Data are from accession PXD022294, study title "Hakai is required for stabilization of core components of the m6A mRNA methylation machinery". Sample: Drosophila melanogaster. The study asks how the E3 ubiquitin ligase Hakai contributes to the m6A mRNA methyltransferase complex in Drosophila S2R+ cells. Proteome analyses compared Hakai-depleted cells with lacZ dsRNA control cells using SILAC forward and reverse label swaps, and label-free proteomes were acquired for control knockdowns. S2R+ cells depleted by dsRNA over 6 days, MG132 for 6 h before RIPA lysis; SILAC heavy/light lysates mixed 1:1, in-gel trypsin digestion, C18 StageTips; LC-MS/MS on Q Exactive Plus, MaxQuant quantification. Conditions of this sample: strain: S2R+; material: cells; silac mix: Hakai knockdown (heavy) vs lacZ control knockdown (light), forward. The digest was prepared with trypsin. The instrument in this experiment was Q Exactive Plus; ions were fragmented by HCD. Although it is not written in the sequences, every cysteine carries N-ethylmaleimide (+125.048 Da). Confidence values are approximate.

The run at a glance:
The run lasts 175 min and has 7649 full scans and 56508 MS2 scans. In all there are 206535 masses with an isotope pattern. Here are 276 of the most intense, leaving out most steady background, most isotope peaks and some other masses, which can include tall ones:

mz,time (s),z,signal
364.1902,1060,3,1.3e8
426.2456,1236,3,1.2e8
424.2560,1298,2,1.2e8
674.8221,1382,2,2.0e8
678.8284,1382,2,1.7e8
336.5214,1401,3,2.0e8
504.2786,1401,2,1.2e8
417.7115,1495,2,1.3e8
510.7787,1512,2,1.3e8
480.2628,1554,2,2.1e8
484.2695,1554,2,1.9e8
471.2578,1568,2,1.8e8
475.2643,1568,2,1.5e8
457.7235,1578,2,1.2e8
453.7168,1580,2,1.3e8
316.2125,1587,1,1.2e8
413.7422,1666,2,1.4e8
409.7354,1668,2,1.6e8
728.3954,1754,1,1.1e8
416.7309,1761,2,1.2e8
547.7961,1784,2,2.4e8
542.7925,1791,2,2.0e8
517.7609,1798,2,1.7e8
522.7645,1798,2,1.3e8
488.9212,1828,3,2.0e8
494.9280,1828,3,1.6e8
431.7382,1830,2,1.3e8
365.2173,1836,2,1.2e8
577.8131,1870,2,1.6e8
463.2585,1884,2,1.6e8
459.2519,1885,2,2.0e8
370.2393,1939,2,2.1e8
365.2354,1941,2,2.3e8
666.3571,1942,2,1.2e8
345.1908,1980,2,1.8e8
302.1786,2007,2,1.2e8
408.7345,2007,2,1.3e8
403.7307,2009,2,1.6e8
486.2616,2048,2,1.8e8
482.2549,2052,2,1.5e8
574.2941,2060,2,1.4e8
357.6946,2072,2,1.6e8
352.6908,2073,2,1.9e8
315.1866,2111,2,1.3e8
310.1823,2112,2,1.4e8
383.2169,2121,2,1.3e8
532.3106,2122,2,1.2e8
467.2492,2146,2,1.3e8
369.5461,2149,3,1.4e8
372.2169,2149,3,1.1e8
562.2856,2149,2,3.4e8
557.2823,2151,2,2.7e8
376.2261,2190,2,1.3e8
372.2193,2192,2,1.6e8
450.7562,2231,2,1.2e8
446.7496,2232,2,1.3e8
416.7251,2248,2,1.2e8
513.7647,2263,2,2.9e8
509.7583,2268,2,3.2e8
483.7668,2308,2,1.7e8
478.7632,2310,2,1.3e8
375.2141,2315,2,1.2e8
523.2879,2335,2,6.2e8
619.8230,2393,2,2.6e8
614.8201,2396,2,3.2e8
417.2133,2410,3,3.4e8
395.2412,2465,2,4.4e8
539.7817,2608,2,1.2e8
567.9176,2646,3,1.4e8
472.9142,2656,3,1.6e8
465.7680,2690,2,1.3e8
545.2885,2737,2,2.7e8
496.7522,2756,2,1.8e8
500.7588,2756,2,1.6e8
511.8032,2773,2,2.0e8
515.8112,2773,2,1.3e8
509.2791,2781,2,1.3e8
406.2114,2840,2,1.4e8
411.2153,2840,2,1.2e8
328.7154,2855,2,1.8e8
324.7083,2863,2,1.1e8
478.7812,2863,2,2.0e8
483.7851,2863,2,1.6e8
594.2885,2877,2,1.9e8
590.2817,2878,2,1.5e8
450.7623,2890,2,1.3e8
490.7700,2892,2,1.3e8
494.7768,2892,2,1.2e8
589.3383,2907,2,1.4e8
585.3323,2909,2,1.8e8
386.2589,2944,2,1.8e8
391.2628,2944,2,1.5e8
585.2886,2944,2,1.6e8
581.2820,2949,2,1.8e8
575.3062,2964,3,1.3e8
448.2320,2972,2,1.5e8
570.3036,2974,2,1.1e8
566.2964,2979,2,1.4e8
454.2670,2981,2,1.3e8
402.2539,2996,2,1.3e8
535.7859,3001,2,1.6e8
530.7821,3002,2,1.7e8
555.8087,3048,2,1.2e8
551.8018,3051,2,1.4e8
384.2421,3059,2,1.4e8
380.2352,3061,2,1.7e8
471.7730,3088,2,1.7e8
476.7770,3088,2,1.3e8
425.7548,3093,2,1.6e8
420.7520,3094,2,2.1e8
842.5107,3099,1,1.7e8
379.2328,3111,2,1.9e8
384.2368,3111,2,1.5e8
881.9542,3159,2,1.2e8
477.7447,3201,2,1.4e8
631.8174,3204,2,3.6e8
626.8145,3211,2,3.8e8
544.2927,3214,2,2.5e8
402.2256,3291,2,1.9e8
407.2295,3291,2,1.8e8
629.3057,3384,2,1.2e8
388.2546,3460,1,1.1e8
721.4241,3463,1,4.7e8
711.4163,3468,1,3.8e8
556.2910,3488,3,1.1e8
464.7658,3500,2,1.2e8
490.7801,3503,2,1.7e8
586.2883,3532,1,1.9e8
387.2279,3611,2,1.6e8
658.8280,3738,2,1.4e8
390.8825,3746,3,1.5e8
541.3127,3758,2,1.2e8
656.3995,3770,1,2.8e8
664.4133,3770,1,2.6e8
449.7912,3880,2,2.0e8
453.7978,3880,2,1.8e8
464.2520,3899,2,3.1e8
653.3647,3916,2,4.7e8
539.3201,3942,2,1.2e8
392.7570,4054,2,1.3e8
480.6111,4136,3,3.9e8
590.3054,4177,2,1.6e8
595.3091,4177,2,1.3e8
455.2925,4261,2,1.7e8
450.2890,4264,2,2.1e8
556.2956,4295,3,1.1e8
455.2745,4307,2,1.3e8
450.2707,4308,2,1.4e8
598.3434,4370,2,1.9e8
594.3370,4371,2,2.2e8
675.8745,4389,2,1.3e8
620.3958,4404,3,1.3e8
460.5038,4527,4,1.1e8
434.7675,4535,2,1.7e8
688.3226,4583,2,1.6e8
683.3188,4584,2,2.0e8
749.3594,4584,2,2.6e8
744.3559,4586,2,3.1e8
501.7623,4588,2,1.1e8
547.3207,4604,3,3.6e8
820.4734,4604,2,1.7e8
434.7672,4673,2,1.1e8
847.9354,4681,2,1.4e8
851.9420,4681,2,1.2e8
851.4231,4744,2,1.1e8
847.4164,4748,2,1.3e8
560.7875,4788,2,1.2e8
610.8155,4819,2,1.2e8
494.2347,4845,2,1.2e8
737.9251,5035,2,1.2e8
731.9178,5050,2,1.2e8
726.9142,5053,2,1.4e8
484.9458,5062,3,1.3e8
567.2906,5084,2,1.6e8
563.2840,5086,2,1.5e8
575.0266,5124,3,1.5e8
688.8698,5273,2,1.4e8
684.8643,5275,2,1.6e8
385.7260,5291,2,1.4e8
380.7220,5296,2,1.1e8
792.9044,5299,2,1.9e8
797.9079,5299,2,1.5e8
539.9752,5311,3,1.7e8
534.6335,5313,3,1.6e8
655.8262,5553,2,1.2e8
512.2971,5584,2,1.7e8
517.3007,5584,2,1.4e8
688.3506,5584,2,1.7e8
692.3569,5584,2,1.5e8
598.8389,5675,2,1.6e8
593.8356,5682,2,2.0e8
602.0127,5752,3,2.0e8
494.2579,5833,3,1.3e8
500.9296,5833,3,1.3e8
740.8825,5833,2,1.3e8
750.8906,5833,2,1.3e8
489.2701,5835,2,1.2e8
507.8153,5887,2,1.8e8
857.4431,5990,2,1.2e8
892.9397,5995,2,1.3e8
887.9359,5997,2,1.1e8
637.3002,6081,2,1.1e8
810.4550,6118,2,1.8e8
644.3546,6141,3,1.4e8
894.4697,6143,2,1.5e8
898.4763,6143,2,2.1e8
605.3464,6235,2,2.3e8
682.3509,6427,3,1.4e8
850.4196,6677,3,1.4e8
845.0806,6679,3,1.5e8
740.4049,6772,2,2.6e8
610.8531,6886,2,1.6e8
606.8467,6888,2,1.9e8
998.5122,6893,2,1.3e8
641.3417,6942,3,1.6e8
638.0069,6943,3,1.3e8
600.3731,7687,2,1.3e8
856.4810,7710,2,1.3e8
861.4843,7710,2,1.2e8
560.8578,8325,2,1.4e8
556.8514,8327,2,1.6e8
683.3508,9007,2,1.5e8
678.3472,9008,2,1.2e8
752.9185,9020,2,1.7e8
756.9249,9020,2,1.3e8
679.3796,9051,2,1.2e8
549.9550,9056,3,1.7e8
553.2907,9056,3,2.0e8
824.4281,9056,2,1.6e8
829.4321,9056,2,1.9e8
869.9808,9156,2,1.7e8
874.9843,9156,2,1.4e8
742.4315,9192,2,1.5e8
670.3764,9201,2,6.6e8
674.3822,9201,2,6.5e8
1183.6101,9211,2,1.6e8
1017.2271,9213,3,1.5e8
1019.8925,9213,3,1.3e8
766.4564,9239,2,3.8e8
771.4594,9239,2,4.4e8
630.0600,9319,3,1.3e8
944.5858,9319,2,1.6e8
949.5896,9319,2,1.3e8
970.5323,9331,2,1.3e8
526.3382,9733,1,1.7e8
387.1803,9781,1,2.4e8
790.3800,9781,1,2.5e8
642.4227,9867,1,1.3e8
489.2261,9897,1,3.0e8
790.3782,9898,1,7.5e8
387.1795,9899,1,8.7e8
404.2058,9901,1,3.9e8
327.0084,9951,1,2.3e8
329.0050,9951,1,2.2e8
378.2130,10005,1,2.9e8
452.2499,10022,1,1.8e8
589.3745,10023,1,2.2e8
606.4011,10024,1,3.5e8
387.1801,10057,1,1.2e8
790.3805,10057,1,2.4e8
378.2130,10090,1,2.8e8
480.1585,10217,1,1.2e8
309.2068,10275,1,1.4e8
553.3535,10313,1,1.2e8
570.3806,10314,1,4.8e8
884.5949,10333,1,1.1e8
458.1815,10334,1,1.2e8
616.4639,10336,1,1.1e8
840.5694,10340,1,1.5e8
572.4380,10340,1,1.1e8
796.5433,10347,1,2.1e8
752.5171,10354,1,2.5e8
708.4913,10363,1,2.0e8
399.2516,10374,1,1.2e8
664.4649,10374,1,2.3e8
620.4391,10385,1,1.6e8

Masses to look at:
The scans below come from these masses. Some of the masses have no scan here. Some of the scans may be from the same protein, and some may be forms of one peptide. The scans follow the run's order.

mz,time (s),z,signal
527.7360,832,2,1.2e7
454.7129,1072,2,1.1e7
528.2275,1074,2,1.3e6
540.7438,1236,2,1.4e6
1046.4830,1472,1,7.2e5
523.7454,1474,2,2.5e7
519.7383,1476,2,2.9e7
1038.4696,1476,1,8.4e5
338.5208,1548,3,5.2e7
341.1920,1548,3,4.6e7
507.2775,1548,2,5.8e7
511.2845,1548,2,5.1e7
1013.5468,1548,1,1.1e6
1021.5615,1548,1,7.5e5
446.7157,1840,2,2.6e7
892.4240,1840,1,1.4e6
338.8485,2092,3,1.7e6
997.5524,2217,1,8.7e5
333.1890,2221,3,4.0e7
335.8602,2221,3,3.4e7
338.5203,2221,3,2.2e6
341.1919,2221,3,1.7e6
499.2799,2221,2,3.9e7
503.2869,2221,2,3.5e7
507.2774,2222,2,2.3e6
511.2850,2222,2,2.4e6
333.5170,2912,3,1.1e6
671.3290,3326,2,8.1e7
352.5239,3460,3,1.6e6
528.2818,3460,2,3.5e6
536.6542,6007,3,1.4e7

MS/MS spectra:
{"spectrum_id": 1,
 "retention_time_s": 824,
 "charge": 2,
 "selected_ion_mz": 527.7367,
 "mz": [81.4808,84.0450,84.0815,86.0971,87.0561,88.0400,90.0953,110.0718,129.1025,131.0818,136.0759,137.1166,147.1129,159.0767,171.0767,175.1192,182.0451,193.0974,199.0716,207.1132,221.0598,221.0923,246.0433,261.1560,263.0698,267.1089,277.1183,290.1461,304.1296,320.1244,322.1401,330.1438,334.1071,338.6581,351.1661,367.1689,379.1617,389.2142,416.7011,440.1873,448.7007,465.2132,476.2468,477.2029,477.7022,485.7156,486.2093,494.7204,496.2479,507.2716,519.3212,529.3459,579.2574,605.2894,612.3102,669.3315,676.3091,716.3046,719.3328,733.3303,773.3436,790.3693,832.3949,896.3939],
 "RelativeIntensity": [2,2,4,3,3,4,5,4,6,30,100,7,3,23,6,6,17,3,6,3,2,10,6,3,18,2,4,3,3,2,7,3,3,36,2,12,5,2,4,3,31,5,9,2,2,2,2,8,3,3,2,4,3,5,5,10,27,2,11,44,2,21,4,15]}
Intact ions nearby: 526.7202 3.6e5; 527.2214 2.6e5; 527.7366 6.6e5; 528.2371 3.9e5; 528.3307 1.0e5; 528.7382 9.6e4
Fragment assignments: immonium K-NH3 (84.0815); immonium N (87.0561); y1-H2O (129.1025); a2 (131.0818); immonium Y (136.0759); y1 (147.1129); b2 (159.0767); internal-YG-CO (193.0974); internal-YG (221.0923); y2 (261.1560); b3-H2O (304.1296); b3 (322.1401); y6-NH3^2 (330.1438); y6^2 (338.6581); a4 (351.1661); y7^2 (367.1689); b4 (379.1617); y8-CH4SO^2 (416.7011); y8-NH3^2 (440.1873); y8^2 (448.7007); y4 (465.2132); y5 (579.2574); y6-CH4SO (612.3102); y7-CH4SO (669.3315); y6 (676.3091); y7-NH3 (716.3046); y7 (733.3303); y8-CH4SO (832.3949); y8 (896.3939)
Peptide call: SAYGPNGM(ox)NK, confident, 99%
Protein: T-complex protein 1 subunit theta (CCT8, Q7K3J0)

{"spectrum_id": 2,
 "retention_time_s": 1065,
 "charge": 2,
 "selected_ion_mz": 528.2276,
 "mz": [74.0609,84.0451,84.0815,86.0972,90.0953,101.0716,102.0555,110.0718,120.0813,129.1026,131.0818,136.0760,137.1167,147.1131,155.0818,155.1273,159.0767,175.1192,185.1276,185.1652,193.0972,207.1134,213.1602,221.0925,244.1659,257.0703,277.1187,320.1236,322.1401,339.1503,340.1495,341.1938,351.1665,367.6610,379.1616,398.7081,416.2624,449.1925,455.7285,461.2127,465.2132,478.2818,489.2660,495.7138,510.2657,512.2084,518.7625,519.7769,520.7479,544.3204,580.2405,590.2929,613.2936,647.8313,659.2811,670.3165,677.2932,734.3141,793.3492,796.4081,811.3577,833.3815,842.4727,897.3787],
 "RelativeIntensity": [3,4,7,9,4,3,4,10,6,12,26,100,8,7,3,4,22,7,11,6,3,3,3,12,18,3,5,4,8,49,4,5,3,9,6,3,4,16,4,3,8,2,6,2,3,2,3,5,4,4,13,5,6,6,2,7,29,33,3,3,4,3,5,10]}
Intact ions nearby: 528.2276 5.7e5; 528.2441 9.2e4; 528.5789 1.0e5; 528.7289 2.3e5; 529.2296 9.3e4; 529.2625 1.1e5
Relative to scan 1, the neutral mass is about 0.98 Da heavier. The peaks in common include that scan's b2, b3, b4, y1 and y4. Shifted by that mass, divided by the ion's charge: scan 1's y5 to 580.2405, y6 to 677.2932, y6^2 to 339.1503, y7 to 734.3141, y7^2 to 367.6610.
Fragment assignments: immonium K-NH3 (84.0815); y1-H2O (129.1026); a2 (131.0818); immonium Y (136.0760); y1 (147.1131); internal-GP (155.0818); b2 (159.0767); internal-YG-CO (193.0972); internal-YG (221.0925); b3 (322.1401); y6^2 (339.1503); a4 (351.1665); y7^2 (367.6610); b4 (379.1616); y8^2 (449.1925); y4 (465.2132); y5 (580.2405); y6-CH4SO (613.2936); y7-CH4SO (670.3165); y6 (677.2932); y7 (734.3141); y8-CH4SO (833.3815); y8 (897.3787)
Peptide call: SAYGPN(deam)GM(ox)NK, confident, 98%
Protein: T-complex protein 1 subunit theta (CCT8, Q7K3J0)

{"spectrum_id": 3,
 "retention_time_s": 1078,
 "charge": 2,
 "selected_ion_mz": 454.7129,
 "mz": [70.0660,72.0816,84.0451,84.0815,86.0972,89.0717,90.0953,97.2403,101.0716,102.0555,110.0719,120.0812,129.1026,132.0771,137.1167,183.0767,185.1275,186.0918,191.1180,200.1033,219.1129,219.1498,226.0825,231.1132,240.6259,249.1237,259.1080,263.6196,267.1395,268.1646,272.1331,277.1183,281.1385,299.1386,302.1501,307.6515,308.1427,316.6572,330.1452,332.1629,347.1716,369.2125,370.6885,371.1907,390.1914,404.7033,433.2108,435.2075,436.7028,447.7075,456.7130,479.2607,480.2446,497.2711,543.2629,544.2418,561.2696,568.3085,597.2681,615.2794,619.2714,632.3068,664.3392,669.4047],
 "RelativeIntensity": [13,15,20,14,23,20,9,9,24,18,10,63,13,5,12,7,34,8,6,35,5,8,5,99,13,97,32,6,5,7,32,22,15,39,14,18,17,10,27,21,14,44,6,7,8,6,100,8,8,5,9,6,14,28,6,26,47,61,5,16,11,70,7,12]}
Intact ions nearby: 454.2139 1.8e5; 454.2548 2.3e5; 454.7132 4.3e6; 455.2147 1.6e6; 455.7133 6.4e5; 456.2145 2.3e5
Fragment assignments: immonium E-H2O (84.0451); immonium Q (101.0716); a1 (102.0555); immonium F (120.0812); y1 (185.1275); internal-FA-CO (191.1180); internal-AQ (200.1033); internal-FA (219.1129); a2 (249.1237); b2-H2O (259.1080); y2-CH4SO (268.1646); y4-H2O^2 (272.1331); b2 (277.1183); y4^2 (281.1385); y5-H2O^2 (307.6515); y5-NH3^2 (308.1427); y5^2 (316.6572); b3-H2O (330.1452); y2 (332.1629); internal-FAQ (347.1716); y3-CH4SO (369.2125); y6^2 (390.1914); y3 (433.2108); y4-CH4SO (497.2711); y4-H2O (543.2629); y4-NH3 (544.2418); y4 (561.2696); y5-CH4SO (568.3085); y5-NH3 (615.2794); y5 (632.3068)
Peptide call: EFAQTM(ox)R(+10), confident, 99%
Protein: T-complex protein 1 subunit theta (CCT8, Q7K3J0)

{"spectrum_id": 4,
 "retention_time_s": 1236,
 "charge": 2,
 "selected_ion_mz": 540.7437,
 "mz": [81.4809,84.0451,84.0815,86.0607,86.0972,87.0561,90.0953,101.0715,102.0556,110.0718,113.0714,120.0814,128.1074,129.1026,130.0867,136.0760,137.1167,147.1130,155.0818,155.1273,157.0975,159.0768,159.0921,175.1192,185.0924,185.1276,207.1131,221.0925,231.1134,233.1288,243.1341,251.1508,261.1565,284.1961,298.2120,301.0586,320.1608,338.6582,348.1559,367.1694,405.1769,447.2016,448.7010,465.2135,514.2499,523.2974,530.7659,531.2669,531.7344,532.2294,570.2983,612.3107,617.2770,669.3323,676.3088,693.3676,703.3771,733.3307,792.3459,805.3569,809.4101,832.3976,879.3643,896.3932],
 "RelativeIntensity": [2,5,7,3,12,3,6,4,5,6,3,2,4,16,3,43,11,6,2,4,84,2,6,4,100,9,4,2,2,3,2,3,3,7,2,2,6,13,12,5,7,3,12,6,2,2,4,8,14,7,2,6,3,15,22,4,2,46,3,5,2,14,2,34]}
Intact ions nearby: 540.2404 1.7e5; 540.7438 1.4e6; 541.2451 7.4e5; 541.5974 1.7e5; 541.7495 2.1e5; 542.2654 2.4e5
Against scan 1, this peptide measures about 26.01 Da heavier. The peaks in common include scan 1's y2, y4, y6, y6^2, y7, y7^2, y8 and y8^2. Moved by the same mass: scan 1's b2 to 185.0924, b3 to 348.1559, b4 to 405.1769.
Fragment assignments: immonium K-NH3 (84.0815); a1 (86.0607); immonium N (87.0561); y1-H2O (129.1026); y1-NH3 (130.0867); immonium Y (136.0760); y1 (147.1130); internal-GP (155.0818); a2 (157.0975); b2 (185.0924); internal-YG (221.0925); y2 (261.1565); a3 (320.1608); y6^2 (338.6582); b3 (348.1559); y7^2 (367.1694); b4 (405.1769); y4-H2O (447.2016); y8^2 (448.7010); y4 (465.2135); precursor-H2O^2 (531.7344); precursor-NH3^2 (532.2294); y6-CH4SO (612.3107); y7-CH4SO (669.3323); y6 (676.3088); y7 (733.3307); y8-CH4SO (832.3976); y8-NH3 (879.3643); y8 (896.3932)
Peptide call: (+26)-SAYGPNGM(ox)NK, leaning, 80%
Protein: T-complex protein 1 subunit theta (CCT8, Q7K3J0), if the peptide is right

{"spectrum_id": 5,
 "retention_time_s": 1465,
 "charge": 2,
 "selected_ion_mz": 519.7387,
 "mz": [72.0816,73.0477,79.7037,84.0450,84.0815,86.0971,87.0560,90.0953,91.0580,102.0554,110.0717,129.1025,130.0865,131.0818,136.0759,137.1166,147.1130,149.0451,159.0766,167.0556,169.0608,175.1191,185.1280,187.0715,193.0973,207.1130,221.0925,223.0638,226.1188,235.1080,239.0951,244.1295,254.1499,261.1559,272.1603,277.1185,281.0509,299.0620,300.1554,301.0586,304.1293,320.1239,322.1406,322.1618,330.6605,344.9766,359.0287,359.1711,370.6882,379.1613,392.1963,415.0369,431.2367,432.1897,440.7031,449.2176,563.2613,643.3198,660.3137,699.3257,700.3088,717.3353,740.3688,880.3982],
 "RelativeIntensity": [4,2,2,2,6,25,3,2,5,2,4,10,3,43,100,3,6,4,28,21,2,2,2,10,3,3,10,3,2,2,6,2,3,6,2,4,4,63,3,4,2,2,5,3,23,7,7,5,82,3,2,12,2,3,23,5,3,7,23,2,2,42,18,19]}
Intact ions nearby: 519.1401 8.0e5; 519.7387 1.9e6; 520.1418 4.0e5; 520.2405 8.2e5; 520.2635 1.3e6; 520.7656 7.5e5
Compared with scan 1, the neutral mass is about 16.00 Da lighter. Shared peaks include that scan's b2, b3, b4, y1 and y2. Shifted by that mass, divided by the ion's charge: that scan's y4 to 449.2176, y5 to 563.2613, y6 to 660.3137, y6^2 to 330.6605, y7 to 717.3353.
Fragment assignments: immonium K-NH3 (84.0815); immonium N (87.0560); y1-H2O (129.1025); y1-NH3 (130.0865); a2 (131.0818); immonium Y (136.0759); y1 (147.1130); b2 (159.0766); internal-YG-CO (193.0973); internal-AY-CO (207.1130); internal-YG (221.0925); internal-AY (235.1080); y2-NH3 (244.1295); y2 (261.1559); b3-H2O (304.1293); b3 (322.1406); y6^2 (330.6605); y7^2 (359.1711); b4 (379.1613); y3 (392.1963); y4-NH3 (432.1897); y8^2 (440.7031); y4 (449.2176); y5 (563.2613); y6 (660.3137); y7-NH3 (700.3088); y7 (717.3353); y8 (880.3982)
Peptide call: SAYGPNGMNK, confident, 99%
Protein: T-complex protein 1 subunit theta (CCT8, Q7K3J0)

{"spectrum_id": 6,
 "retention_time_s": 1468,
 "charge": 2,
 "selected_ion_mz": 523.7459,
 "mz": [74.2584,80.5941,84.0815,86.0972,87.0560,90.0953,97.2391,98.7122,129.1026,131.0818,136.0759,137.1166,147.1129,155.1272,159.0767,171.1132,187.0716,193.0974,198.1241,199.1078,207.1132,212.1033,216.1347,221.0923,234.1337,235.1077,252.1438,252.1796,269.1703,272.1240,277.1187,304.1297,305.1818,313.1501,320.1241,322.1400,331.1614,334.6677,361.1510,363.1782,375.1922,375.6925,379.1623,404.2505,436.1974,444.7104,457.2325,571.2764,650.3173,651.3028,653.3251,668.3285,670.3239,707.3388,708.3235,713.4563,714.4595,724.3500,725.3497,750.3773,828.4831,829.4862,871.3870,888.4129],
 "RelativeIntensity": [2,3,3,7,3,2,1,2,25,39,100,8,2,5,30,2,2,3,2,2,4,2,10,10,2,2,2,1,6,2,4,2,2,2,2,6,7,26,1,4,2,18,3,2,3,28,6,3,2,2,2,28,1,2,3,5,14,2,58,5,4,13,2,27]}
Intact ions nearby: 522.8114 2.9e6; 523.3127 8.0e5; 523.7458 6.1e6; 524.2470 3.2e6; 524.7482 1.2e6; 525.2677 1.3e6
Relative to scan 5, the neutral mass is about 8.01 Da heavier. Shared peaks include that scan's b2, b3 and b4. Moved by the same mass: that scan's y1 to 155.1272, y2 to 269.1703, y4 to 457.2325, y5 to 571.2764, y6 to 668.3285.
Fragment assignments: immonium N (87.0560); a2 (131.0818); immonium Y (136.0759); y1-H2O (137.1166); y1 (155.1272); b2 (159.0767); internal-YG-CO (193.0974); internal-AY-CO (207.1132); internal-PN (212.1033); internal-YG (221.0923); internal-AY (235.1077); y2-NH3 (252.1438); y2 (269.1703); b3-H2O (304.1297); b3 (322.1400); y6^2 (334.6677); b4-H2O (361.1510); y7^2 (363.1782); b4 (379.1623); y8-NH3^2 (436.1974); y8^2 (444.7104); y4 (457.2325); y5 (571.2764); y6-NH3 (651.3028); y6 (668.3285); y7-NH3 (708.3235); y7 (725.3497); y8-NH3 (871.3870); y8 (888.4129)
Peptide call: SAYGPNGMNK(+8), confident, 99%
Protein: T-complex protein 1 subunit theta (CCT8, Q7K3J0)

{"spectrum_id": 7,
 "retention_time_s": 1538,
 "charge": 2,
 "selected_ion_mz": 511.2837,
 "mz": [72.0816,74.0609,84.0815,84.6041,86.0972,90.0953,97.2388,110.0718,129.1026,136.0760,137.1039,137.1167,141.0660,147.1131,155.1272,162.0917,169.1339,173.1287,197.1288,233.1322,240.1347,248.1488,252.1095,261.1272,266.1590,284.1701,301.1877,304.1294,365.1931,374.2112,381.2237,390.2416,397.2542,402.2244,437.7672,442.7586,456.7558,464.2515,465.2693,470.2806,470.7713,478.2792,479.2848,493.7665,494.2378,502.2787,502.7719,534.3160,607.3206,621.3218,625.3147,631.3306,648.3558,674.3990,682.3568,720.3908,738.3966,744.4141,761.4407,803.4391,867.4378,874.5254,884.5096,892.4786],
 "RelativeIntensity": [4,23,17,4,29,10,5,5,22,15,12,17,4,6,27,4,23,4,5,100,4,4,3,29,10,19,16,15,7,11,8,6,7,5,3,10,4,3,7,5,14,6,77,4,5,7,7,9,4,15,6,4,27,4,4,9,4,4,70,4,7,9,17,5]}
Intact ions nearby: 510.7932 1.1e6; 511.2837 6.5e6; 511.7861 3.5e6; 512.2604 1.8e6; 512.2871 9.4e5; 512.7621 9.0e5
Fragment assignments: immonium L/I (86.0972); immonium H (110.0718); y1-H2O (137.1167); y1 (155.1272); b2-CH4SO (197.1288); a2 (233.1322); internal-NH (252.1095); b2 (261.1272); y2-H2O (266.1590); y2 (284.1701); internal-INH (365.1931); b3 (374.2112); y6^2 (381.2237); y3 (397.2542); y7^2 (437.7672); internal-IINH (478.2792); precursor-CH4SO^2 (479.2848); internal-NHIE (494.2378); precursor-H2O^2 (502.2787); precursor-NH3^2 (502.7719); y4 (534.3160); b5 (625.3147); y5-NH3 (631.3306); y5 (648.3558); b6-CH4SO (674.3990); b6-H2O (720.3908); b6 (738.3966); y6-NH3 (744.4141); y6 (761.4407); b7-CH4SO (803.4391); b7 (867.4378); y7 (874.5254)
Peptide call: M(ox)IINHIEK(+8), confident, 99%
Protein: T-complex protein 1 subunit theta (CCT8, Q7K3J0)

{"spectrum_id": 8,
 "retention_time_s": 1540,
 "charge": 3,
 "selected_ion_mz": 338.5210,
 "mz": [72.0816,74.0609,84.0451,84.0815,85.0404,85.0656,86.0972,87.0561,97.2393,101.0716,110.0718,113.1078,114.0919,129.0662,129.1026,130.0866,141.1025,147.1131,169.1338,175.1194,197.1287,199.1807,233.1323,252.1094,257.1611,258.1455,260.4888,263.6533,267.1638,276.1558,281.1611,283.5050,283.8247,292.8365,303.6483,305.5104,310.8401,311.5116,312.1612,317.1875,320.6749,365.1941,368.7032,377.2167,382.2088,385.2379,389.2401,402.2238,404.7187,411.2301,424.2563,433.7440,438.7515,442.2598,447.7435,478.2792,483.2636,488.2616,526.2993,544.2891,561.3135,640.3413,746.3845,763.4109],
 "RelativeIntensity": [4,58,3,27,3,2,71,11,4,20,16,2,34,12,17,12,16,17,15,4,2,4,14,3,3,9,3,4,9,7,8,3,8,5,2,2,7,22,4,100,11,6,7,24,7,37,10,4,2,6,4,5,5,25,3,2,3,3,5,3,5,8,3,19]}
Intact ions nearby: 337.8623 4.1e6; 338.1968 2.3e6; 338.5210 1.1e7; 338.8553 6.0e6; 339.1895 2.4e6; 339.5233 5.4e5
Relative to scan 7, the neutral mass is about 8.01 Da lighter. Moved by the same mass: that scan's y1 to 147.1131, y2 to 276.1558, y3 to 389.2401, y4 to 526.2993, y5 to 640.3413.
Fragment assignments: y1^2 (74.0609); immonium E-H2O (84.0451); immonium K-NH3 (84.0815); immonium L/I (86.0972); immonium N (87.0561); immonium H (110.0718); y1-H2O (129.1026); y1-NH3 (130.0866); y1 (147.1131); b2-CH4SO (197.1287); a2 (233.1323); y2-H2O (258.1455); y4^2 (263.6533); y2 (276.1558); y5-NH3^2 (312.1612); precursor-CH4SO^3 (317.1875); y5^2 (320.6749); internal-INH (365.1941); y6-NH3^2 (368.7032); y6^2 (377.2167); y3 (389.2401); b4-CH4SO (424.2563); internal-IINH (478.2792); y4 (526.2993); b5-CH4SO (561.3135); y5 (640.3413)
Peptide call: M(ox)IINHIEK, confident, 99%
Protein: T-complex protein 1 subunit theta (CCT8, Q7K3J0)

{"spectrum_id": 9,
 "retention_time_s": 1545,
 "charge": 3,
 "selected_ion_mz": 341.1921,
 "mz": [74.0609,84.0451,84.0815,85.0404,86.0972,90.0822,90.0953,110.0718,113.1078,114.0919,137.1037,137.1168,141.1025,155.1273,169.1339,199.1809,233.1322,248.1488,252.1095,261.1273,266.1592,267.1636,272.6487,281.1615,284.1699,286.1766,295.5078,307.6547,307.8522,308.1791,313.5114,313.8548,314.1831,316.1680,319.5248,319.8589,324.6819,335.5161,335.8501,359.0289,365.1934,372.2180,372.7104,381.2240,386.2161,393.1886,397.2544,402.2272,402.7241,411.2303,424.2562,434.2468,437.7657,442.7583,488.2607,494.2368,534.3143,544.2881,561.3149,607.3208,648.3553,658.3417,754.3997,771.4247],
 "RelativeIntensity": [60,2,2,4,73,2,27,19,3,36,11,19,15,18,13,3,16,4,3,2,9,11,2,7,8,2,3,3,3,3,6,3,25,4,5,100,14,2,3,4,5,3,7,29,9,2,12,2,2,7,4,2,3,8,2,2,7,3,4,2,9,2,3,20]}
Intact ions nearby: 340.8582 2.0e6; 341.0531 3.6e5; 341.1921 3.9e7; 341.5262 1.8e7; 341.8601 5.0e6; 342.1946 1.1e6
Same neutral mass as scan 7, at another charge and at about the same time. The peaks in common include scan 7's b2, y1, y2, y3, y4, y5, y6^2 and y7^2.
Fragment assignments: immonium E-H2O (84.0451); immonium L/I (86.0972); immonium H (110.0718); y1-H2O (137.1168); y1 (155.1273); a2 (233.1322); b2 (261.1273); y2-H2O (266.1592); y2 (284.1699); y5-NH3^2 (316.1680); precursor-CH4SO^3 (319.8589); y5^2 (324.6819); precursor-NH3^3 (335.5161); precursor-NH3^3 isotope (335.8501); internal-INH (365.1934); y6-H2O^2 (372.2180); y6-NH3^2 (372.7104); y6^2 (381.2240); y3 (397.2544); b4-CH4SO (424.2562); y7^2 (437.7657); internal-NHIE (494.2368); y4 (534.3143); b5-CH4SO (561.3149); y5 (648.3553)
Peptide call: M(ox)IINHIEK(+8), confident, 99%
Protein: T-complex protein 1 subunit theta (CCT8, Q7K3J0)

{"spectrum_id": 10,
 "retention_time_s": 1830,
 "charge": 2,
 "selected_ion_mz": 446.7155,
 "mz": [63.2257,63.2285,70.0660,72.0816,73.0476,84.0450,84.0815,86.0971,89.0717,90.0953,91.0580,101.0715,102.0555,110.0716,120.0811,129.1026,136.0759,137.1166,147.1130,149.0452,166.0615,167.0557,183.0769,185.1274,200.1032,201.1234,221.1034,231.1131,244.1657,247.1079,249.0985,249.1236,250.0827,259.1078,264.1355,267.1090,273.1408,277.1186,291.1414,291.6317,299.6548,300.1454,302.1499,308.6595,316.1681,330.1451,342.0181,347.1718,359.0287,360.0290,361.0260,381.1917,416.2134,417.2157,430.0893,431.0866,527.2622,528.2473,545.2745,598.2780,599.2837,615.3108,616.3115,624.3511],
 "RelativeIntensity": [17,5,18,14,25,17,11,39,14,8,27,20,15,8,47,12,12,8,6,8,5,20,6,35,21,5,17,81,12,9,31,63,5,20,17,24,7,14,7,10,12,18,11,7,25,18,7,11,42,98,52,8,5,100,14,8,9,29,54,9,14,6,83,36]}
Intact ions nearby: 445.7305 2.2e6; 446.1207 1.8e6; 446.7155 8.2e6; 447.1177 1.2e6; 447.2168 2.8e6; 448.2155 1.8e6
Against scan 3, this peptide measures about 15.99 Da lighter. Shared peaks include scan 3's b2 and y1. Moved by the same mass, divided by the ion's charge: that scan's y2 to 316.1681, y3 to 417.2157, y4 to 545.2745, y4^2 to 273.1408, y5 to 616.3115.
Fragment assignments: immonium E-H2O (84.0450); immonium Q (101.0715); a1 (102.0555); immonium F (120.0811); y1 (185.1274); internal-AQ (200.1032); a2 (249.1236); b2-H2O (259.1078); y4-H2O^2 (264.1355); y4^2 (273.1408); b2 (277.1186); y5-H2O^2 (299.6548); y5-NH3^2 (300.1454); y5^2 (308.6595); y2 (316.1681); b3-H2O (330.1451); internal-FAQ (347.1718); y3 (417.2157); y4-H2O (527.2622); y4-NH3 (528.2473); y4 (545.2745); y5-NH3 (599.2837); y5 (616.3115)
Peptide call: EFAQTMR(+10), confident, 99%
Protein: T-complex protein 1 subunit theta (CCT8, Q7K3J0)

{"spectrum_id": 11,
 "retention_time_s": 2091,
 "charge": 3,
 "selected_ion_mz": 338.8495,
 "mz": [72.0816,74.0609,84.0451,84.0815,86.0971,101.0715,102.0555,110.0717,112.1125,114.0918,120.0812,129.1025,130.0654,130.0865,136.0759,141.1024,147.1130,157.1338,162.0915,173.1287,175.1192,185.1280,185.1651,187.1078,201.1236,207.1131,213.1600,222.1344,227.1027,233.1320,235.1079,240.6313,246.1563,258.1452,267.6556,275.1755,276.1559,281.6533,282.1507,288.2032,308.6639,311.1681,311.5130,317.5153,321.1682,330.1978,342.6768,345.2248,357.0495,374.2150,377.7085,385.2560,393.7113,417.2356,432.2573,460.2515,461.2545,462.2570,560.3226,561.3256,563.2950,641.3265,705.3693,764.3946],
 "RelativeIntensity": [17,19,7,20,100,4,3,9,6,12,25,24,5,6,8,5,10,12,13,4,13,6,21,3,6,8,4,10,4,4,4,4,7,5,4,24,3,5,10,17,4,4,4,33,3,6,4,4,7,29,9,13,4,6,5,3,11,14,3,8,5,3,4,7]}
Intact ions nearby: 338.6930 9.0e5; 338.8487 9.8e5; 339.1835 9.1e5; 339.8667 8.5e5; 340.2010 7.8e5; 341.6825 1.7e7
Against scan 8, the neutral mass is about 0.99 Da heavier. The peaks in common include that scan's y1, y1^2 and y2. Moved by the same mass, divided by the ion's charge: scan 8's y5 to 641.3265, y5^2 to 321.1682, y6^2 to 377.7085.
Fragment assignments: y1^2 (74.0609); immonium E-H2O (84.0451); immonium K-NH3 (84.0815); immonium L/I (86.0971); immonium E (102.0555); immonium H (110.0717); y1-H2O (129.1025); y1-NH3 (130.0865); y1 (147.1130); a2 (233.1320); y2-H2O (258.1452); y2 (276.1559); precursor-CH4SO^3 (317.5153); y5^2 (321.1682); b3 (374.2150); y6^2 (377.7085); y5 (641.3265)
Peptide call: M(ox)IIN(deam)HIEK, fairly confident, 85%
Protein: T-complex protein 1 subunit theta (CCT8, Q7K3J0)

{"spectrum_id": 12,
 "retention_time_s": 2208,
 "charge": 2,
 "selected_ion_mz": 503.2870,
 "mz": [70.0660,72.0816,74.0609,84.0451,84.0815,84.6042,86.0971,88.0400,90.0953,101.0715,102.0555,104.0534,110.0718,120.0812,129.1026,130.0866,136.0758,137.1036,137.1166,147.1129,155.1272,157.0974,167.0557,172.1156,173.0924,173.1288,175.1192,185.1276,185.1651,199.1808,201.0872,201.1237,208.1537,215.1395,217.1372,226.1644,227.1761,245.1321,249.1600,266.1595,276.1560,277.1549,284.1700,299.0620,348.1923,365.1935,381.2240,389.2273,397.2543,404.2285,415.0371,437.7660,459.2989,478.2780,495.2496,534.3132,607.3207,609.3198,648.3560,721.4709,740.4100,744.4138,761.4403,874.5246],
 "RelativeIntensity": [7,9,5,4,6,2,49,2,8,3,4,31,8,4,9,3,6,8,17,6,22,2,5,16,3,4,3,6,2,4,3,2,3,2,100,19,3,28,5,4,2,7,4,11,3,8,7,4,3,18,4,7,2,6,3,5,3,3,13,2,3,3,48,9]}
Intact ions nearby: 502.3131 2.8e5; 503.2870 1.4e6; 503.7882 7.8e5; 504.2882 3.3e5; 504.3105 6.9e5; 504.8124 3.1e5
Compared with scan 7, the neutral mass is about 15.99 Da lighter. The peaks in common include that scan's y2, y3, y4, y5, y6, y6^2, y7 and y7^2. Shifted by that mass: that scan's b2 to 245.1321, b5 to 609.3198.
Fragment assignments: immonium E-H2O (84.0451); immonium L/I (86.0971); immonium E (102.0555); immonium M (104.0534); immonium H (110.0718); y1-H2O (137.1166); y1 (155.1272); internal-II-CO (199.1808); a2 (217.1372); internal-II (227.1761); b2 (245.1321); y2-H2O (266.1595); y2 (284.1700); internal-INH (365.1935); y6^2 (381.2240); y3 (397.2543); y7^2 (437.7660); internal-IINH (478.2780); y4 (534.3132); b5 (609.3198); y5 (648.3560); y6-NH3 (744.4138); y6 (761.4403); y7 (874.5246)
Peptide call: MIINHIEK(+8), confident, 99%
Protein: T-complex protein 1 subunit theta (CCT8, Q7K3J0)

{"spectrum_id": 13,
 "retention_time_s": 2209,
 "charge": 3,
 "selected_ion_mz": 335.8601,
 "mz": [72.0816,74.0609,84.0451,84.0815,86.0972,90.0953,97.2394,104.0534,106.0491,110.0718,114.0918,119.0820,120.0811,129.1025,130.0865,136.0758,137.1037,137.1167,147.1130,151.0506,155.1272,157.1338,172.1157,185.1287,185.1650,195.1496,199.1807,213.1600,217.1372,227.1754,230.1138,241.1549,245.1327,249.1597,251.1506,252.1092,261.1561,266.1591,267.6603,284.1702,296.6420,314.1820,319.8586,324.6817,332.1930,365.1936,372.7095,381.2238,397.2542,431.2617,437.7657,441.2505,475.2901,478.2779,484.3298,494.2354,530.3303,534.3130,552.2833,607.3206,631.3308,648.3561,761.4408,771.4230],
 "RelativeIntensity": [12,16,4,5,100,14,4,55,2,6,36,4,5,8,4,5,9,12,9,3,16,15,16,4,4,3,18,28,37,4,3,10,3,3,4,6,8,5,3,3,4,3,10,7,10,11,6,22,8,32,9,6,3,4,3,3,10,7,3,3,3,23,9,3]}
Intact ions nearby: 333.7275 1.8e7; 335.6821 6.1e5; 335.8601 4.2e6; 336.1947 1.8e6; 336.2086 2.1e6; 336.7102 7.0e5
Same neutral mass as scan 12, at another charge and at about the same time. The peaks in common include that scan's y1, y2, y3, y4, y5, y6, y6^2 and y7^2.
Fragment assignments: immonium E-H2O (84.0451); immonium L/I (86.0972); immonium M (104.0534); immonium H (110.0718); y1-H2O (137.1167); y1 (155.1272); internal-II-CO (199.1807); a2 (217.1372); internal-II (227.1754); b2 (245.1327); internal-HI (251.1506); internal-NH (252.1092); y2-H2O (266.1591); y4^2 (267.6603); y2 (284.1702); y5^2 (324.6817); internal-INH (365.1936); y6-NH3^2 (372.7095); y6^2 (381.2238); y3 (397.2542); y7^2 (437.7657); internal-IINH (478.2779); internal-NHIE (494.2354); y4 (534.3130); y5-NH3 (631.3308); y5 (648.3561); y6 (761.4408)
Peptide call: MIINHIEK(+8), confident, 99%
Protein: T-complex protein 1 subunit theta (CCT8, Q7K3J0)

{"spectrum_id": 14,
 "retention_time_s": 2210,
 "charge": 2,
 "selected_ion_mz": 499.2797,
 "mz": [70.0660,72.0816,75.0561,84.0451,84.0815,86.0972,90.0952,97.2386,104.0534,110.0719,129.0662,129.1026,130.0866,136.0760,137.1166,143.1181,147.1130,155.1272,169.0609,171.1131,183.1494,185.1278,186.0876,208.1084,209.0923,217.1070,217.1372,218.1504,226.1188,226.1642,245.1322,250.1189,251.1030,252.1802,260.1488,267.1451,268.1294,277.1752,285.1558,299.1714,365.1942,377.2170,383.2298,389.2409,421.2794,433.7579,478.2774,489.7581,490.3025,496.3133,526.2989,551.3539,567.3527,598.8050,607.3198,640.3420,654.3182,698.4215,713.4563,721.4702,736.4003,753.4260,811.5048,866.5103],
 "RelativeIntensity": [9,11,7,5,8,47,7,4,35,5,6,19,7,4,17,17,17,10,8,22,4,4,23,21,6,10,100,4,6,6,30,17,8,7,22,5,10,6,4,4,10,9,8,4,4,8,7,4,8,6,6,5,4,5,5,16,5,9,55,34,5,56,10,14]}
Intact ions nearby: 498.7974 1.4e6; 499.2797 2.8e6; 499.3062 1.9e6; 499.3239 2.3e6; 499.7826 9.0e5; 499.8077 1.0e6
Relative to scan 13, this peptide measures about 8.01 Da lighter. Recurring here: that scan's b2. Shifted by that mass: scan 13's y1 to 147.1130, y3 to 389.2409, y4 to 526.2989, y5 to 640.3420, y6 to 753.4260.
Fragment assignments: immonium E-H2O (84.0451); immonium K-NH3 (84.0815); immonium L/I (86.0972); immonium M (104.0534); immonium H (110.0719); y1-H2O (129.1026); y1-NH3 (130.0866); y1 (147.1130); a2 (217.1372); b2 (245.1322); internal-INH (365.1942); y6^2 (377.2170); y3 (389.2409); y7^2 (433.7579); internal-IINH (478.2774); y4 (526.2989); y5 (640.3420); y6-NH3 (736.4003); y6 (753.4260); y7 (866.5103)
Peptide call: MIINHIEK, confident, 99%
Protein: T-complex protein 1 subunit theta (CCT8, Q7K3J0)

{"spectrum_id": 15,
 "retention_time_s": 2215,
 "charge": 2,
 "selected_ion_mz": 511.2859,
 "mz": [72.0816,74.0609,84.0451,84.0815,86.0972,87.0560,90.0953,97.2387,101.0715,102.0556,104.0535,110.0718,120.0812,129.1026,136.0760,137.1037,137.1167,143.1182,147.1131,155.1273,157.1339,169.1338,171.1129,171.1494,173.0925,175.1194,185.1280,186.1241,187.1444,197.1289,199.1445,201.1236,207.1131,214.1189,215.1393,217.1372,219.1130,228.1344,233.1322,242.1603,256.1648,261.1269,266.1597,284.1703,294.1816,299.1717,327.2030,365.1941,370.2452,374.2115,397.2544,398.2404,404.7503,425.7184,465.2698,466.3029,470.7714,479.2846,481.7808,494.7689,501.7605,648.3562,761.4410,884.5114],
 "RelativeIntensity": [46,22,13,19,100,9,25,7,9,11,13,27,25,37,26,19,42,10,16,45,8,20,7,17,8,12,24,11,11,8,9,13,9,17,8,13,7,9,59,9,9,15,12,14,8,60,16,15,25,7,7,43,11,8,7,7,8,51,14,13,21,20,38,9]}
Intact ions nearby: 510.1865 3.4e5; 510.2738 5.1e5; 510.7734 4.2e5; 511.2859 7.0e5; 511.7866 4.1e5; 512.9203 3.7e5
The same neutral mass as scan 9, in a different charge state, but 11 min later. Recurring here: that scan's b2, y1, y2, y3 and y5.
Fragment assignments: immonium E-H2O (84.0451); immonium L/I (86.0972); immonium N (87.0560); immonium E (102.0556); immonium M (104.0535); immonium H (110.0718); y1-H2O (137.1167); y1 (155.1273); b2-CH4SO (197.1289); a2 (233.1322); b2 (261.1269); y2-H2O (266.1597); y2 (284.1703); internal-INH (365.1941); b3 (374.2115); y3 (397.2544); precursor-CH4SO^2 (479.2846); y5 (648.3562); y6 (761.4410)
Peptide call: M(ox)IINHIEK(+8), confident, 99%
Protein: T-complex protein 1 subunit theta (CCT8, Q7K3J0)

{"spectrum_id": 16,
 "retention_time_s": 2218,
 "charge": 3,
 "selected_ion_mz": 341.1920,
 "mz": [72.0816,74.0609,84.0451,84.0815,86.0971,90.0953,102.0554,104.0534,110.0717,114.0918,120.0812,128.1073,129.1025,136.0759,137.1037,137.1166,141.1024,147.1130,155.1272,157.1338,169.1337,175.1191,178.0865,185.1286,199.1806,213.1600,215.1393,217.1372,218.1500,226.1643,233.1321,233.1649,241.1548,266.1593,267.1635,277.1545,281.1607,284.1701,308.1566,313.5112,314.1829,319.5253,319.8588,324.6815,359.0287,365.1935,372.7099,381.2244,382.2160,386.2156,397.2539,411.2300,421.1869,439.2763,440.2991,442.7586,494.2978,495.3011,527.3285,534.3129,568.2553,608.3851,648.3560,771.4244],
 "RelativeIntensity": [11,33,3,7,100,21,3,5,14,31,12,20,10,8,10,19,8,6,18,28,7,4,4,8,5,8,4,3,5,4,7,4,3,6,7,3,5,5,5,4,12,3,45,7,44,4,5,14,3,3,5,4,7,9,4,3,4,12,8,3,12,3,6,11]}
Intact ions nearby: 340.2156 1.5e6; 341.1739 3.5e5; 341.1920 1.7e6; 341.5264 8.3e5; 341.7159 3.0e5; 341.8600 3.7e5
The same precursor as scan 9, but 11 min later. The peaks in common include that scan's y1, y2, y3, y4, y5, y5^2 and y6^2.
Fragment assignments: immonium E-H2O (84.0451); immonium L/I (86.0971); immonium E (102.0554); immonium M (104.0534); immonium H (110.0717); y1-H2O (137.1166); y1 (155.1272); a2 (233.1321); y2-H2O (266.1593); y2 (284.1701); precursor-CH4SO^3 (319.8588); y5^2 (324.6815); internal-INH (365.1935); y6-NH3^2 (372.7099); y6^2 (381.2244); y3 (397.2539); y4 (534.3129); y5 (648.3560)
Peptide call: M(ox)IINHIEK(+8), fairly confident, 90%
Protein: T-complex protein 1 subunit theta (CCT8, Q7K3J0)

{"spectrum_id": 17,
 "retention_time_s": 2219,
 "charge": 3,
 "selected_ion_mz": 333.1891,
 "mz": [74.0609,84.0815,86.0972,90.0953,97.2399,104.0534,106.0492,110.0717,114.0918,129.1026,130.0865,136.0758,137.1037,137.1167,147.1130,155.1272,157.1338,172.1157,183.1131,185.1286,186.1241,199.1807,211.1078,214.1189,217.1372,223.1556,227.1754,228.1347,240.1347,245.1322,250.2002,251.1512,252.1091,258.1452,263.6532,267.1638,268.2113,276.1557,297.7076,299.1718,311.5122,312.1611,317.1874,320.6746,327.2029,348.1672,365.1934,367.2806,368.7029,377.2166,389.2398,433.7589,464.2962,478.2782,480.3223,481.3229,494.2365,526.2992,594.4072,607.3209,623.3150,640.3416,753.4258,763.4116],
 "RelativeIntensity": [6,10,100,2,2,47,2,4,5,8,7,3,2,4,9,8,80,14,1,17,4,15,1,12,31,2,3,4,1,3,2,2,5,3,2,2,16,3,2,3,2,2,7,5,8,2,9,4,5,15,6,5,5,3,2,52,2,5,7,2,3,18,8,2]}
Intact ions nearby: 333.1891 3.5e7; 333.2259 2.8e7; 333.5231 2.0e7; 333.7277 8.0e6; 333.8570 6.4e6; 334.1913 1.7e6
The same neutral mass as scan 14, in a different charge state and at about the same time. The peaks in common include scan 14's b2, y1, y3, y4, y5, y6, y6^2 and y7^2.
Fragment assignments: y1^2 (74.0609); immonium K-NH3 (84.0815); immonium L/I (86.0972); immonium M (104.0534); immonium H (110.0717); y1-H2O (129.1026); y1-NH3 (130.0865); y1 (147.1130); internal-II-CO (199.1807); y5^3 (214.1189); a2 (217.1372); internal-HI-CO (223.1556); internal-II (227.1754); internal-IN (228.1347); b2 (245.1322); internal-HI (251.1512); internal-NH (252.1091); y2-H2O (258.1452); y4^2 (263.6532); y2 (276.1557); y5-NH3^2 (312.1611); y5^2 (320.6746); internal-INH (365.1934); y6-NH3^2 (368.7029); y6^2 (377.2166); y3 (389.2398); y7^2 (433.7589); internal-IINH (478.2782); internal-NHIE (494.2365); y4 (526.2992); y5-NH3 (623.3150); y5 (640.3416); y6 (753.4258)
Peptide call: MIINHIEK, confident, 99%
Protein: T-complex protein 1 subunit theta (CCT8, Q7K3J0)

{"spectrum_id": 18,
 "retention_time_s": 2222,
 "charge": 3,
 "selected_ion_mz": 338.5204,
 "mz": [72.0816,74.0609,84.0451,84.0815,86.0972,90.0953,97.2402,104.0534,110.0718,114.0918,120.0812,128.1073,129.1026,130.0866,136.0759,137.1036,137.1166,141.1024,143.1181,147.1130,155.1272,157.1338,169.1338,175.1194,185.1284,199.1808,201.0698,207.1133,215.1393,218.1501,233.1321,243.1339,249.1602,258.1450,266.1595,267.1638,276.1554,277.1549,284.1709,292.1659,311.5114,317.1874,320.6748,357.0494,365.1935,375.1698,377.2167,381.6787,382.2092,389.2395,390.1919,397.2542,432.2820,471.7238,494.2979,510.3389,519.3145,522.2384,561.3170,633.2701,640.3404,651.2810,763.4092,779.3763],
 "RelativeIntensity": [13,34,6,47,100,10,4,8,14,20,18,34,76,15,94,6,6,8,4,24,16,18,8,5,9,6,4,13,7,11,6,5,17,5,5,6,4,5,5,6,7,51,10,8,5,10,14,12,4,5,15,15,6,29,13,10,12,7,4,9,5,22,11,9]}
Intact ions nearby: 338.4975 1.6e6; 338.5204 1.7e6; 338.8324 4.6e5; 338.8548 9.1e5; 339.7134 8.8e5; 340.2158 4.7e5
Same precursor as scan 8, but 11 min later. The peaks in common include scan 8's y1, y1^2, y2, y3, y5, y5^2 and y6^2.
Fragment assignments: y1^2 (74.0609); immonium E-H2O (84.0451); immonium K-NH3 (84.0815); immonium L/I (86.0972); immonium M (104.0534); immonium H (110.0718); y1-H2O (129.1026); y1-NH3 (130.0866); y1 (147.1130); a2 (233.1321); y2-H2O (258.1450); y2 (276.1554); precursor-CH4SO^3 (317.1874); y5^2 (320.6748); internal-INH (365.1935); y6^2 (377.2167); y3 (389.2395); b5-CH4SO (561.3170); y5 (640.3404)
Peptide call: M(ox)IINHIEK, confident, 99%
Protein: T-complex protein 1 subunit theta (CCT8, Q7K3J0)

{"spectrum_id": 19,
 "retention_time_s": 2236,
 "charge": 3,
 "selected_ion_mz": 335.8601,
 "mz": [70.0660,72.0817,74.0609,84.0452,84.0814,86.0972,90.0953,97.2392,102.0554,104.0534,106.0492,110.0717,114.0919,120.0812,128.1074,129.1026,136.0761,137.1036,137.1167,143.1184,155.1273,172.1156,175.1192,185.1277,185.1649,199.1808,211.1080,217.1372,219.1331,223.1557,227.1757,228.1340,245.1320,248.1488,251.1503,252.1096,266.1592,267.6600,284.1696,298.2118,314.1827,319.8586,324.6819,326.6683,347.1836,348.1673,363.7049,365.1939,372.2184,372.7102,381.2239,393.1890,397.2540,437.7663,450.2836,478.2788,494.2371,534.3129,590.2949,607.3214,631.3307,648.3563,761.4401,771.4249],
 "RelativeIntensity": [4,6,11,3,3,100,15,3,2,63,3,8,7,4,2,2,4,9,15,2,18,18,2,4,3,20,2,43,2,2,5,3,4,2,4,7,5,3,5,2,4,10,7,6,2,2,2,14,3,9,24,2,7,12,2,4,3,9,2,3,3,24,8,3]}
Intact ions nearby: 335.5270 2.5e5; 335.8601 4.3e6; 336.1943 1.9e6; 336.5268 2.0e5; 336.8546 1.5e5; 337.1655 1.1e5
The same precursor as scan 13 and at about the same time. Shared peaks include that scan's y3, y4, y4^2, y5, y5^2, y6, y6^2 and y7^2.
Fragment assignments: immonium E-H2O (84.0452); immonium L/I (86.0972); immonium E (102.0554); immonium M (104.0534); immonium H (110.0717); y1-H2O (137.1167); y1 (155.1273); internal-II-CO (199.1808); a2 (217.1372); internal-HI-CO (223.1557); internal-II (227.1757); internal-IN (228.1340); b2 (245.1320); internal-HI (251.1503); internal-NH (252.1096); y2-H2O (266.1592); y4^2 (267.6600); y2 (284.1696); y5^2 (324.6819); internal-INH (365.1939); y6-H2O^2 (372.2184); y6-NH3^2 (372.7102); y6^2 (381.2239); y3 (397.2540); y7^2 (437.7663); internal-IINH (478.2788); internal-NHIE (494.2371); y4 (534.3129); y5-NH3 (631.3307); y5 (648.3563); y6 (761.4401)
Peptide call: MIINHIEK(+8), confident, 99%
Protein: T-complex protein 1 subunit theta (CCT8, Q7K3J0)

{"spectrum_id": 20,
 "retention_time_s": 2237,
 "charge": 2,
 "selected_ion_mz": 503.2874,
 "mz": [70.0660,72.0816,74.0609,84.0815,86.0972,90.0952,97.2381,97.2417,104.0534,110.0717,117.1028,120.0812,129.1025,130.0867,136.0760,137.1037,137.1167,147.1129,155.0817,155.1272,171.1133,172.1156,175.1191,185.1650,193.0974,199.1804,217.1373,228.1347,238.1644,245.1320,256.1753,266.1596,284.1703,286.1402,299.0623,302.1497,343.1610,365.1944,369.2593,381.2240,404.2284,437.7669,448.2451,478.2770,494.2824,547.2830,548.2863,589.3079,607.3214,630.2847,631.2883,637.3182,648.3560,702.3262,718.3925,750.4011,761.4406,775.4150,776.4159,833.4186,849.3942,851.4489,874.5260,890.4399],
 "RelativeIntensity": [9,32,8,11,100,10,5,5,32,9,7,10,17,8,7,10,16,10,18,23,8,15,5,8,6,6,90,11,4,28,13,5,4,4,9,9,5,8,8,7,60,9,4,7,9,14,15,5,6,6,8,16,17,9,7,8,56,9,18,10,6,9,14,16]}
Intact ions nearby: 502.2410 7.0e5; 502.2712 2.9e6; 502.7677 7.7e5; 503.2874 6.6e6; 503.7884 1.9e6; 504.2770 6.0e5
The same precursor as scan 12 and at about the same time. The peaks in common include that scan's b2, y1, y2, y5, y6, y6^2, y7 and y7^2.
Fragment assignments: immonium L/I (86.0972); immonium M (104.0534); immonium H (110.0717); y1-H2O (137.1167); y1 (155.1272); a2 (217.1373); internal-IN (228.1347); b2 (245.1320); y2-H2O (266.1596); y2 (284.1703); internal-INH (365.1944); y6^2 (381.2240); y7^2 (437.7669); internal-IINH (478.2770); precursor-H2O^2 (494.2824); y5 (648.3560); y6 (761.4406); b7 (851.4489); y7 (874.5260)
Peptide call: MIINHIEK(+8), confident, 98%
Protein: T-complex protein 1 subunit theta (CCT8, Q7K3J0)

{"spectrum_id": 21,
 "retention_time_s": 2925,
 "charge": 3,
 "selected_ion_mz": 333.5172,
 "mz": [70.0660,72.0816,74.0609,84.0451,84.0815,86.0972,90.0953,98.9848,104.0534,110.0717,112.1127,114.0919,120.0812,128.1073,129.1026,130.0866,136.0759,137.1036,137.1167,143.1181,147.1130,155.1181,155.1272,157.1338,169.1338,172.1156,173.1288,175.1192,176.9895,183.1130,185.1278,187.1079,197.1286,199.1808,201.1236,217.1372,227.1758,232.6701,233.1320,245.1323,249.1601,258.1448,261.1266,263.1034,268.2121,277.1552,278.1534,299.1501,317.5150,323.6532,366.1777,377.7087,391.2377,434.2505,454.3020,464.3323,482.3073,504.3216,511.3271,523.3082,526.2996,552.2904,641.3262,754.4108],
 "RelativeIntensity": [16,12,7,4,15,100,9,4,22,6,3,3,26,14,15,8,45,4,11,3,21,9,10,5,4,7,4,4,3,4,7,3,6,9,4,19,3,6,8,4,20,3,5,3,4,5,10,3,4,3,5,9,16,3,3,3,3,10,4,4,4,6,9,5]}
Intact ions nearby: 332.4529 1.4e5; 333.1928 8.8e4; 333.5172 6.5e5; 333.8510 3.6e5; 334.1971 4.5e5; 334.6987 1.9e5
Relative to scan 17, the neutral mass is about 0.98 Da heavier. The peaks in common include that scan's b2, y1, y1^2 and y4. Moved by the same mass, divided by the ion's charge: scan 17's y5 to 641.3262, y6 to 754.4108, y6^2 to 377.7087, y7^2 to 434.2505.
Fragment assignments: y1^2 (74.0609); immonium E-H2O (84.0451); immonium K-NH3 (84.0815); immonium L/I (86.0972); immonium M (104.0534); immonium H (110.0717); y1-H2O (129.1026); y1-NH3 (130.0866); y1 (147.1130); a2 (217.1372); b2 (245.1323); y2-H2O (258.1448); internal-IN(deam)H (366.1777); y6^2 (377.7087); y7^2 (434.2505); y4 (526.2996); y5 (641.3262); y6 (754.4108)
Peptide call: MIIN(deam)HIEK, leaning, 80%
Protein: T-complex protein 1 subunit theta (CCT8, Q7K3J0), if the peptide is right

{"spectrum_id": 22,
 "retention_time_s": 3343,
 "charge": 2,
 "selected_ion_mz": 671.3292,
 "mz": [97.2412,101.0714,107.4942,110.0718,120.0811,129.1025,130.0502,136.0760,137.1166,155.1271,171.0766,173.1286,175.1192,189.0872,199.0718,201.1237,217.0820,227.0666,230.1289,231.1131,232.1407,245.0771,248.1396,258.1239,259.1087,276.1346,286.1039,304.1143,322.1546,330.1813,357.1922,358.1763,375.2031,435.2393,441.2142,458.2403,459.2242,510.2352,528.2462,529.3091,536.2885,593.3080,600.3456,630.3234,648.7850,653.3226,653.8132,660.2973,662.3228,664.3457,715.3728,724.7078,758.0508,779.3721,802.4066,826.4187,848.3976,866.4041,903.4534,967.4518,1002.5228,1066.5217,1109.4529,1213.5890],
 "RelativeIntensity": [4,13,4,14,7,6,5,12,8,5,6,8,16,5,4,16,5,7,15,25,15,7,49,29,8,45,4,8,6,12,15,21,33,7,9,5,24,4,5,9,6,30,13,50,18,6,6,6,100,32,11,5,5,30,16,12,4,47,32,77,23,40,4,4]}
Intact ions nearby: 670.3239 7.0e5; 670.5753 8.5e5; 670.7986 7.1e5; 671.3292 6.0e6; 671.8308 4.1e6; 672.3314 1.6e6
Fragment assignments: a1 (101.0714); immonium F (120.0811); internal-TS-H2O (171.0766); internal-VT-CO (173.1286); y1 (175.1192); internal-TS (189.0872); internal-VT (201.1237); a2 (248.1396); b2-H2O (258.1239); b2-NH3 (259.1087); b2 (276.1346); internal-TSD-H2O (286.1039); internal-TSD (304.1143); y2 (322.1546); b3-H2O (357.1922); b3-NH3 (358.1763); b3 (375.2031); y3 (435.2393); b4-H2O (458.2403); b4-NH3 (459.2242); y5-CH4SO (529.3091); y4 (536.2885); y5 (593.3080); y6-CH4SO (600.3456); b6-H2O (660.2973); precursor-H2O^2 (662.3228); y6 (664.3457); y7-CH4SO (715.3728); y7 (779.3721); y8-CH4SO (802.4066); y8-H2O (848.3976); y8 (866.4041); y9-CH4SO (903.4534); y9 (967.4518); y10-CH4SO (1002.5228); y10 (1066.5217); y11 (1213.5890)
Peptide call: QFVTSDAGTIM(ox)R, confident, 99%
Protein: T-complex protein 1 subunit theta (CCT8, Q7K3J0)

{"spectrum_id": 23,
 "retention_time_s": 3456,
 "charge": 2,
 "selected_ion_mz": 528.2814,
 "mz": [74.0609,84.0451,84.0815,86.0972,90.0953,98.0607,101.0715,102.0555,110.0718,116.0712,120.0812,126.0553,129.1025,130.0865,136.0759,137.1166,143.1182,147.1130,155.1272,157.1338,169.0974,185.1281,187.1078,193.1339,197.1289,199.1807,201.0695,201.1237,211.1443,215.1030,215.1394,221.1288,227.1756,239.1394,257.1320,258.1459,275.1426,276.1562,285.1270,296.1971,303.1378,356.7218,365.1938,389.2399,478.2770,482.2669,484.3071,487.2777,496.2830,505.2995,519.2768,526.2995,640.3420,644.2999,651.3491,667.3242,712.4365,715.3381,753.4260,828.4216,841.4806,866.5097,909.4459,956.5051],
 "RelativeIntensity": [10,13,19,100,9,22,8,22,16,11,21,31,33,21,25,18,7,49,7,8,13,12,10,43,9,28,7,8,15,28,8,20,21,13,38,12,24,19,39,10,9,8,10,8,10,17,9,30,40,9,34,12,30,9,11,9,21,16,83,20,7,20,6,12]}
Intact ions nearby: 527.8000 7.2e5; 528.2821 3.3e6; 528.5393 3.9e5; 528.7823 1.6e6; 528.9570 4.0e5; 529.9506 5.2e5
Compared with scan 8, the neutral mass is about 42.01 Da heavier. Shared peaks include that scan's y1, y2, y3, y4 and y5.
Fragment assignments: immonium E-H2O (84.0451); immonium K-NH3 (84.0815); immonium L/I (86.0972); immonium E (102.0555); immonium H (110.0718); y1-H2O (129.1025); y1-NH3 (130.0865); y1 (147.1130); b2-CH4SO (239.1394); y2-H2O (258.1459); a2 (275.1426); y2 (276.1562); b2-H2O (285.1270); b2 (303.1378); internal-INH (365.1938); y3 (389.2399); internal-IINH (478.2770); precursor-CH4SO^2 (496.2830); precursor-H2O^2 (519.2768); y4 (526.2995); y5 (640.3420); b5 (667.3242); y6 (753.4260); y7 (866.5097); b7 (909.4459)
Peptide call: (ac)-M(ox)IINHIEK, fairly confident, 90%
Protein: T-complex protein 1 subunit theta (CCT8, Q7K3J0)

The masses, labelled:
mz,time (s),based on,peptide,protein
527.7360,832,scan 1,SAYGPNGM(ox)NK,CCT8
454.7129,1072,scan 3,EFAQTM(ox)R(+10),CCT8
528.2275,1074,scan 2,SAYGPN(deam)GM(ox)NK,CCT8
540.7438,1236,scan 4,(+26)-SAYGPNGM(ox)NK (uncertain),"CCT8, if the peptide is right"
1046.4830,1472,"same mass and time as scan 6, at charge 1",SAYGPNGMNK(+8),CCT8
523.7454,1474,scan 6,SAYGPNGMNK(+8),CCT8
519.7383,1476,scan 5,SAYGPNGMNK,CCT8
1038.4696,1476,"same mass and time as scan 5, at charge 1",SAYGPNGMNK,CCT8
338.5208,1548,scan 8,M(ox)IINHIEK,CCT8
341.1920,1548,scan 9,M(ox)IINHIEK(+8),CCT8
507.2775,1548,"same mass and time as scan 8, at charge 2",M(ox)IINHIEK,CCT8
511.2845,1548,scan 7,M(ox)IINHIEK(+8),CCT8
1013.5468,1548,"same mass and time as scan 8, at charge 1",M(ox)IINHIEK,CCT8
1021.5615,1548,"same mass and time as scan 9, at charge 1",M(ox)IINHIEK(+8),CCT8
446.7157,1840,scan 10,EFAQTMR(+10),CCT8
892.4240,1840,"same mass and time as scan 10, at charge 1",EFAQTMR(+10),CCT8
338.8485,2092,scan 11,M(ox)IIN(deam)HIEK,CCT8
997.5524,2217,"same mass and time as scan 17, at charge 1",MIINHIEK,CCT8
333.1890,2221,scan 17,MIINHIEK,CCT8
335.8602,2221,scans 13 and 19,MIINHIEK(+8),CCT8
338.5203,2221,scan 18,M(ox)IINHIEK,CCT8
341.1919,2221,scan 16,M(ox)IINHIEK(+8),CCT8
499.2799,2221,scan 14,MIINHIEK,CCT8
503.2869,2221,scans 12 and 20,MIINHIEK(+8),CCT8
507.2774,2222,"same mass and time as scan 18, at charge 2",M(ox)IINHIEK,CCT8
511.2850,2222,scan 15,M(ox)IINHIEK(+8),CCT8
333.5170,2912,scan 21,MIIN(deam)HIEK (uncertain),"CCT8, if the peptide is right"
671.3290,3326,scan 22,QFVTSDAGTIM(ox)R,CCT8
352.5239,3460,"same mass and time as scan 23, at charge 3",(ac)-M(ox)IINHIEK,CCT8
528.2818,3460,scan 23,(ac)-M(ox)IINHIEK,CCT8
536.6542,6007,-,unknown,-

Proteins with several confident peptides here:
- Scans 1, 2, 3, 5, 6, 7, 8, 9, 10, 11, 12, 13, 14, 15, 16, 17, 18, 19, 20, 22 and 23: 4 peptides of T-complex protein 1 subunit theta (CCT8, Q7K3J0). These scans cover residues 38-74 of its 546 residues. Scans 4 and 21 may belong here too.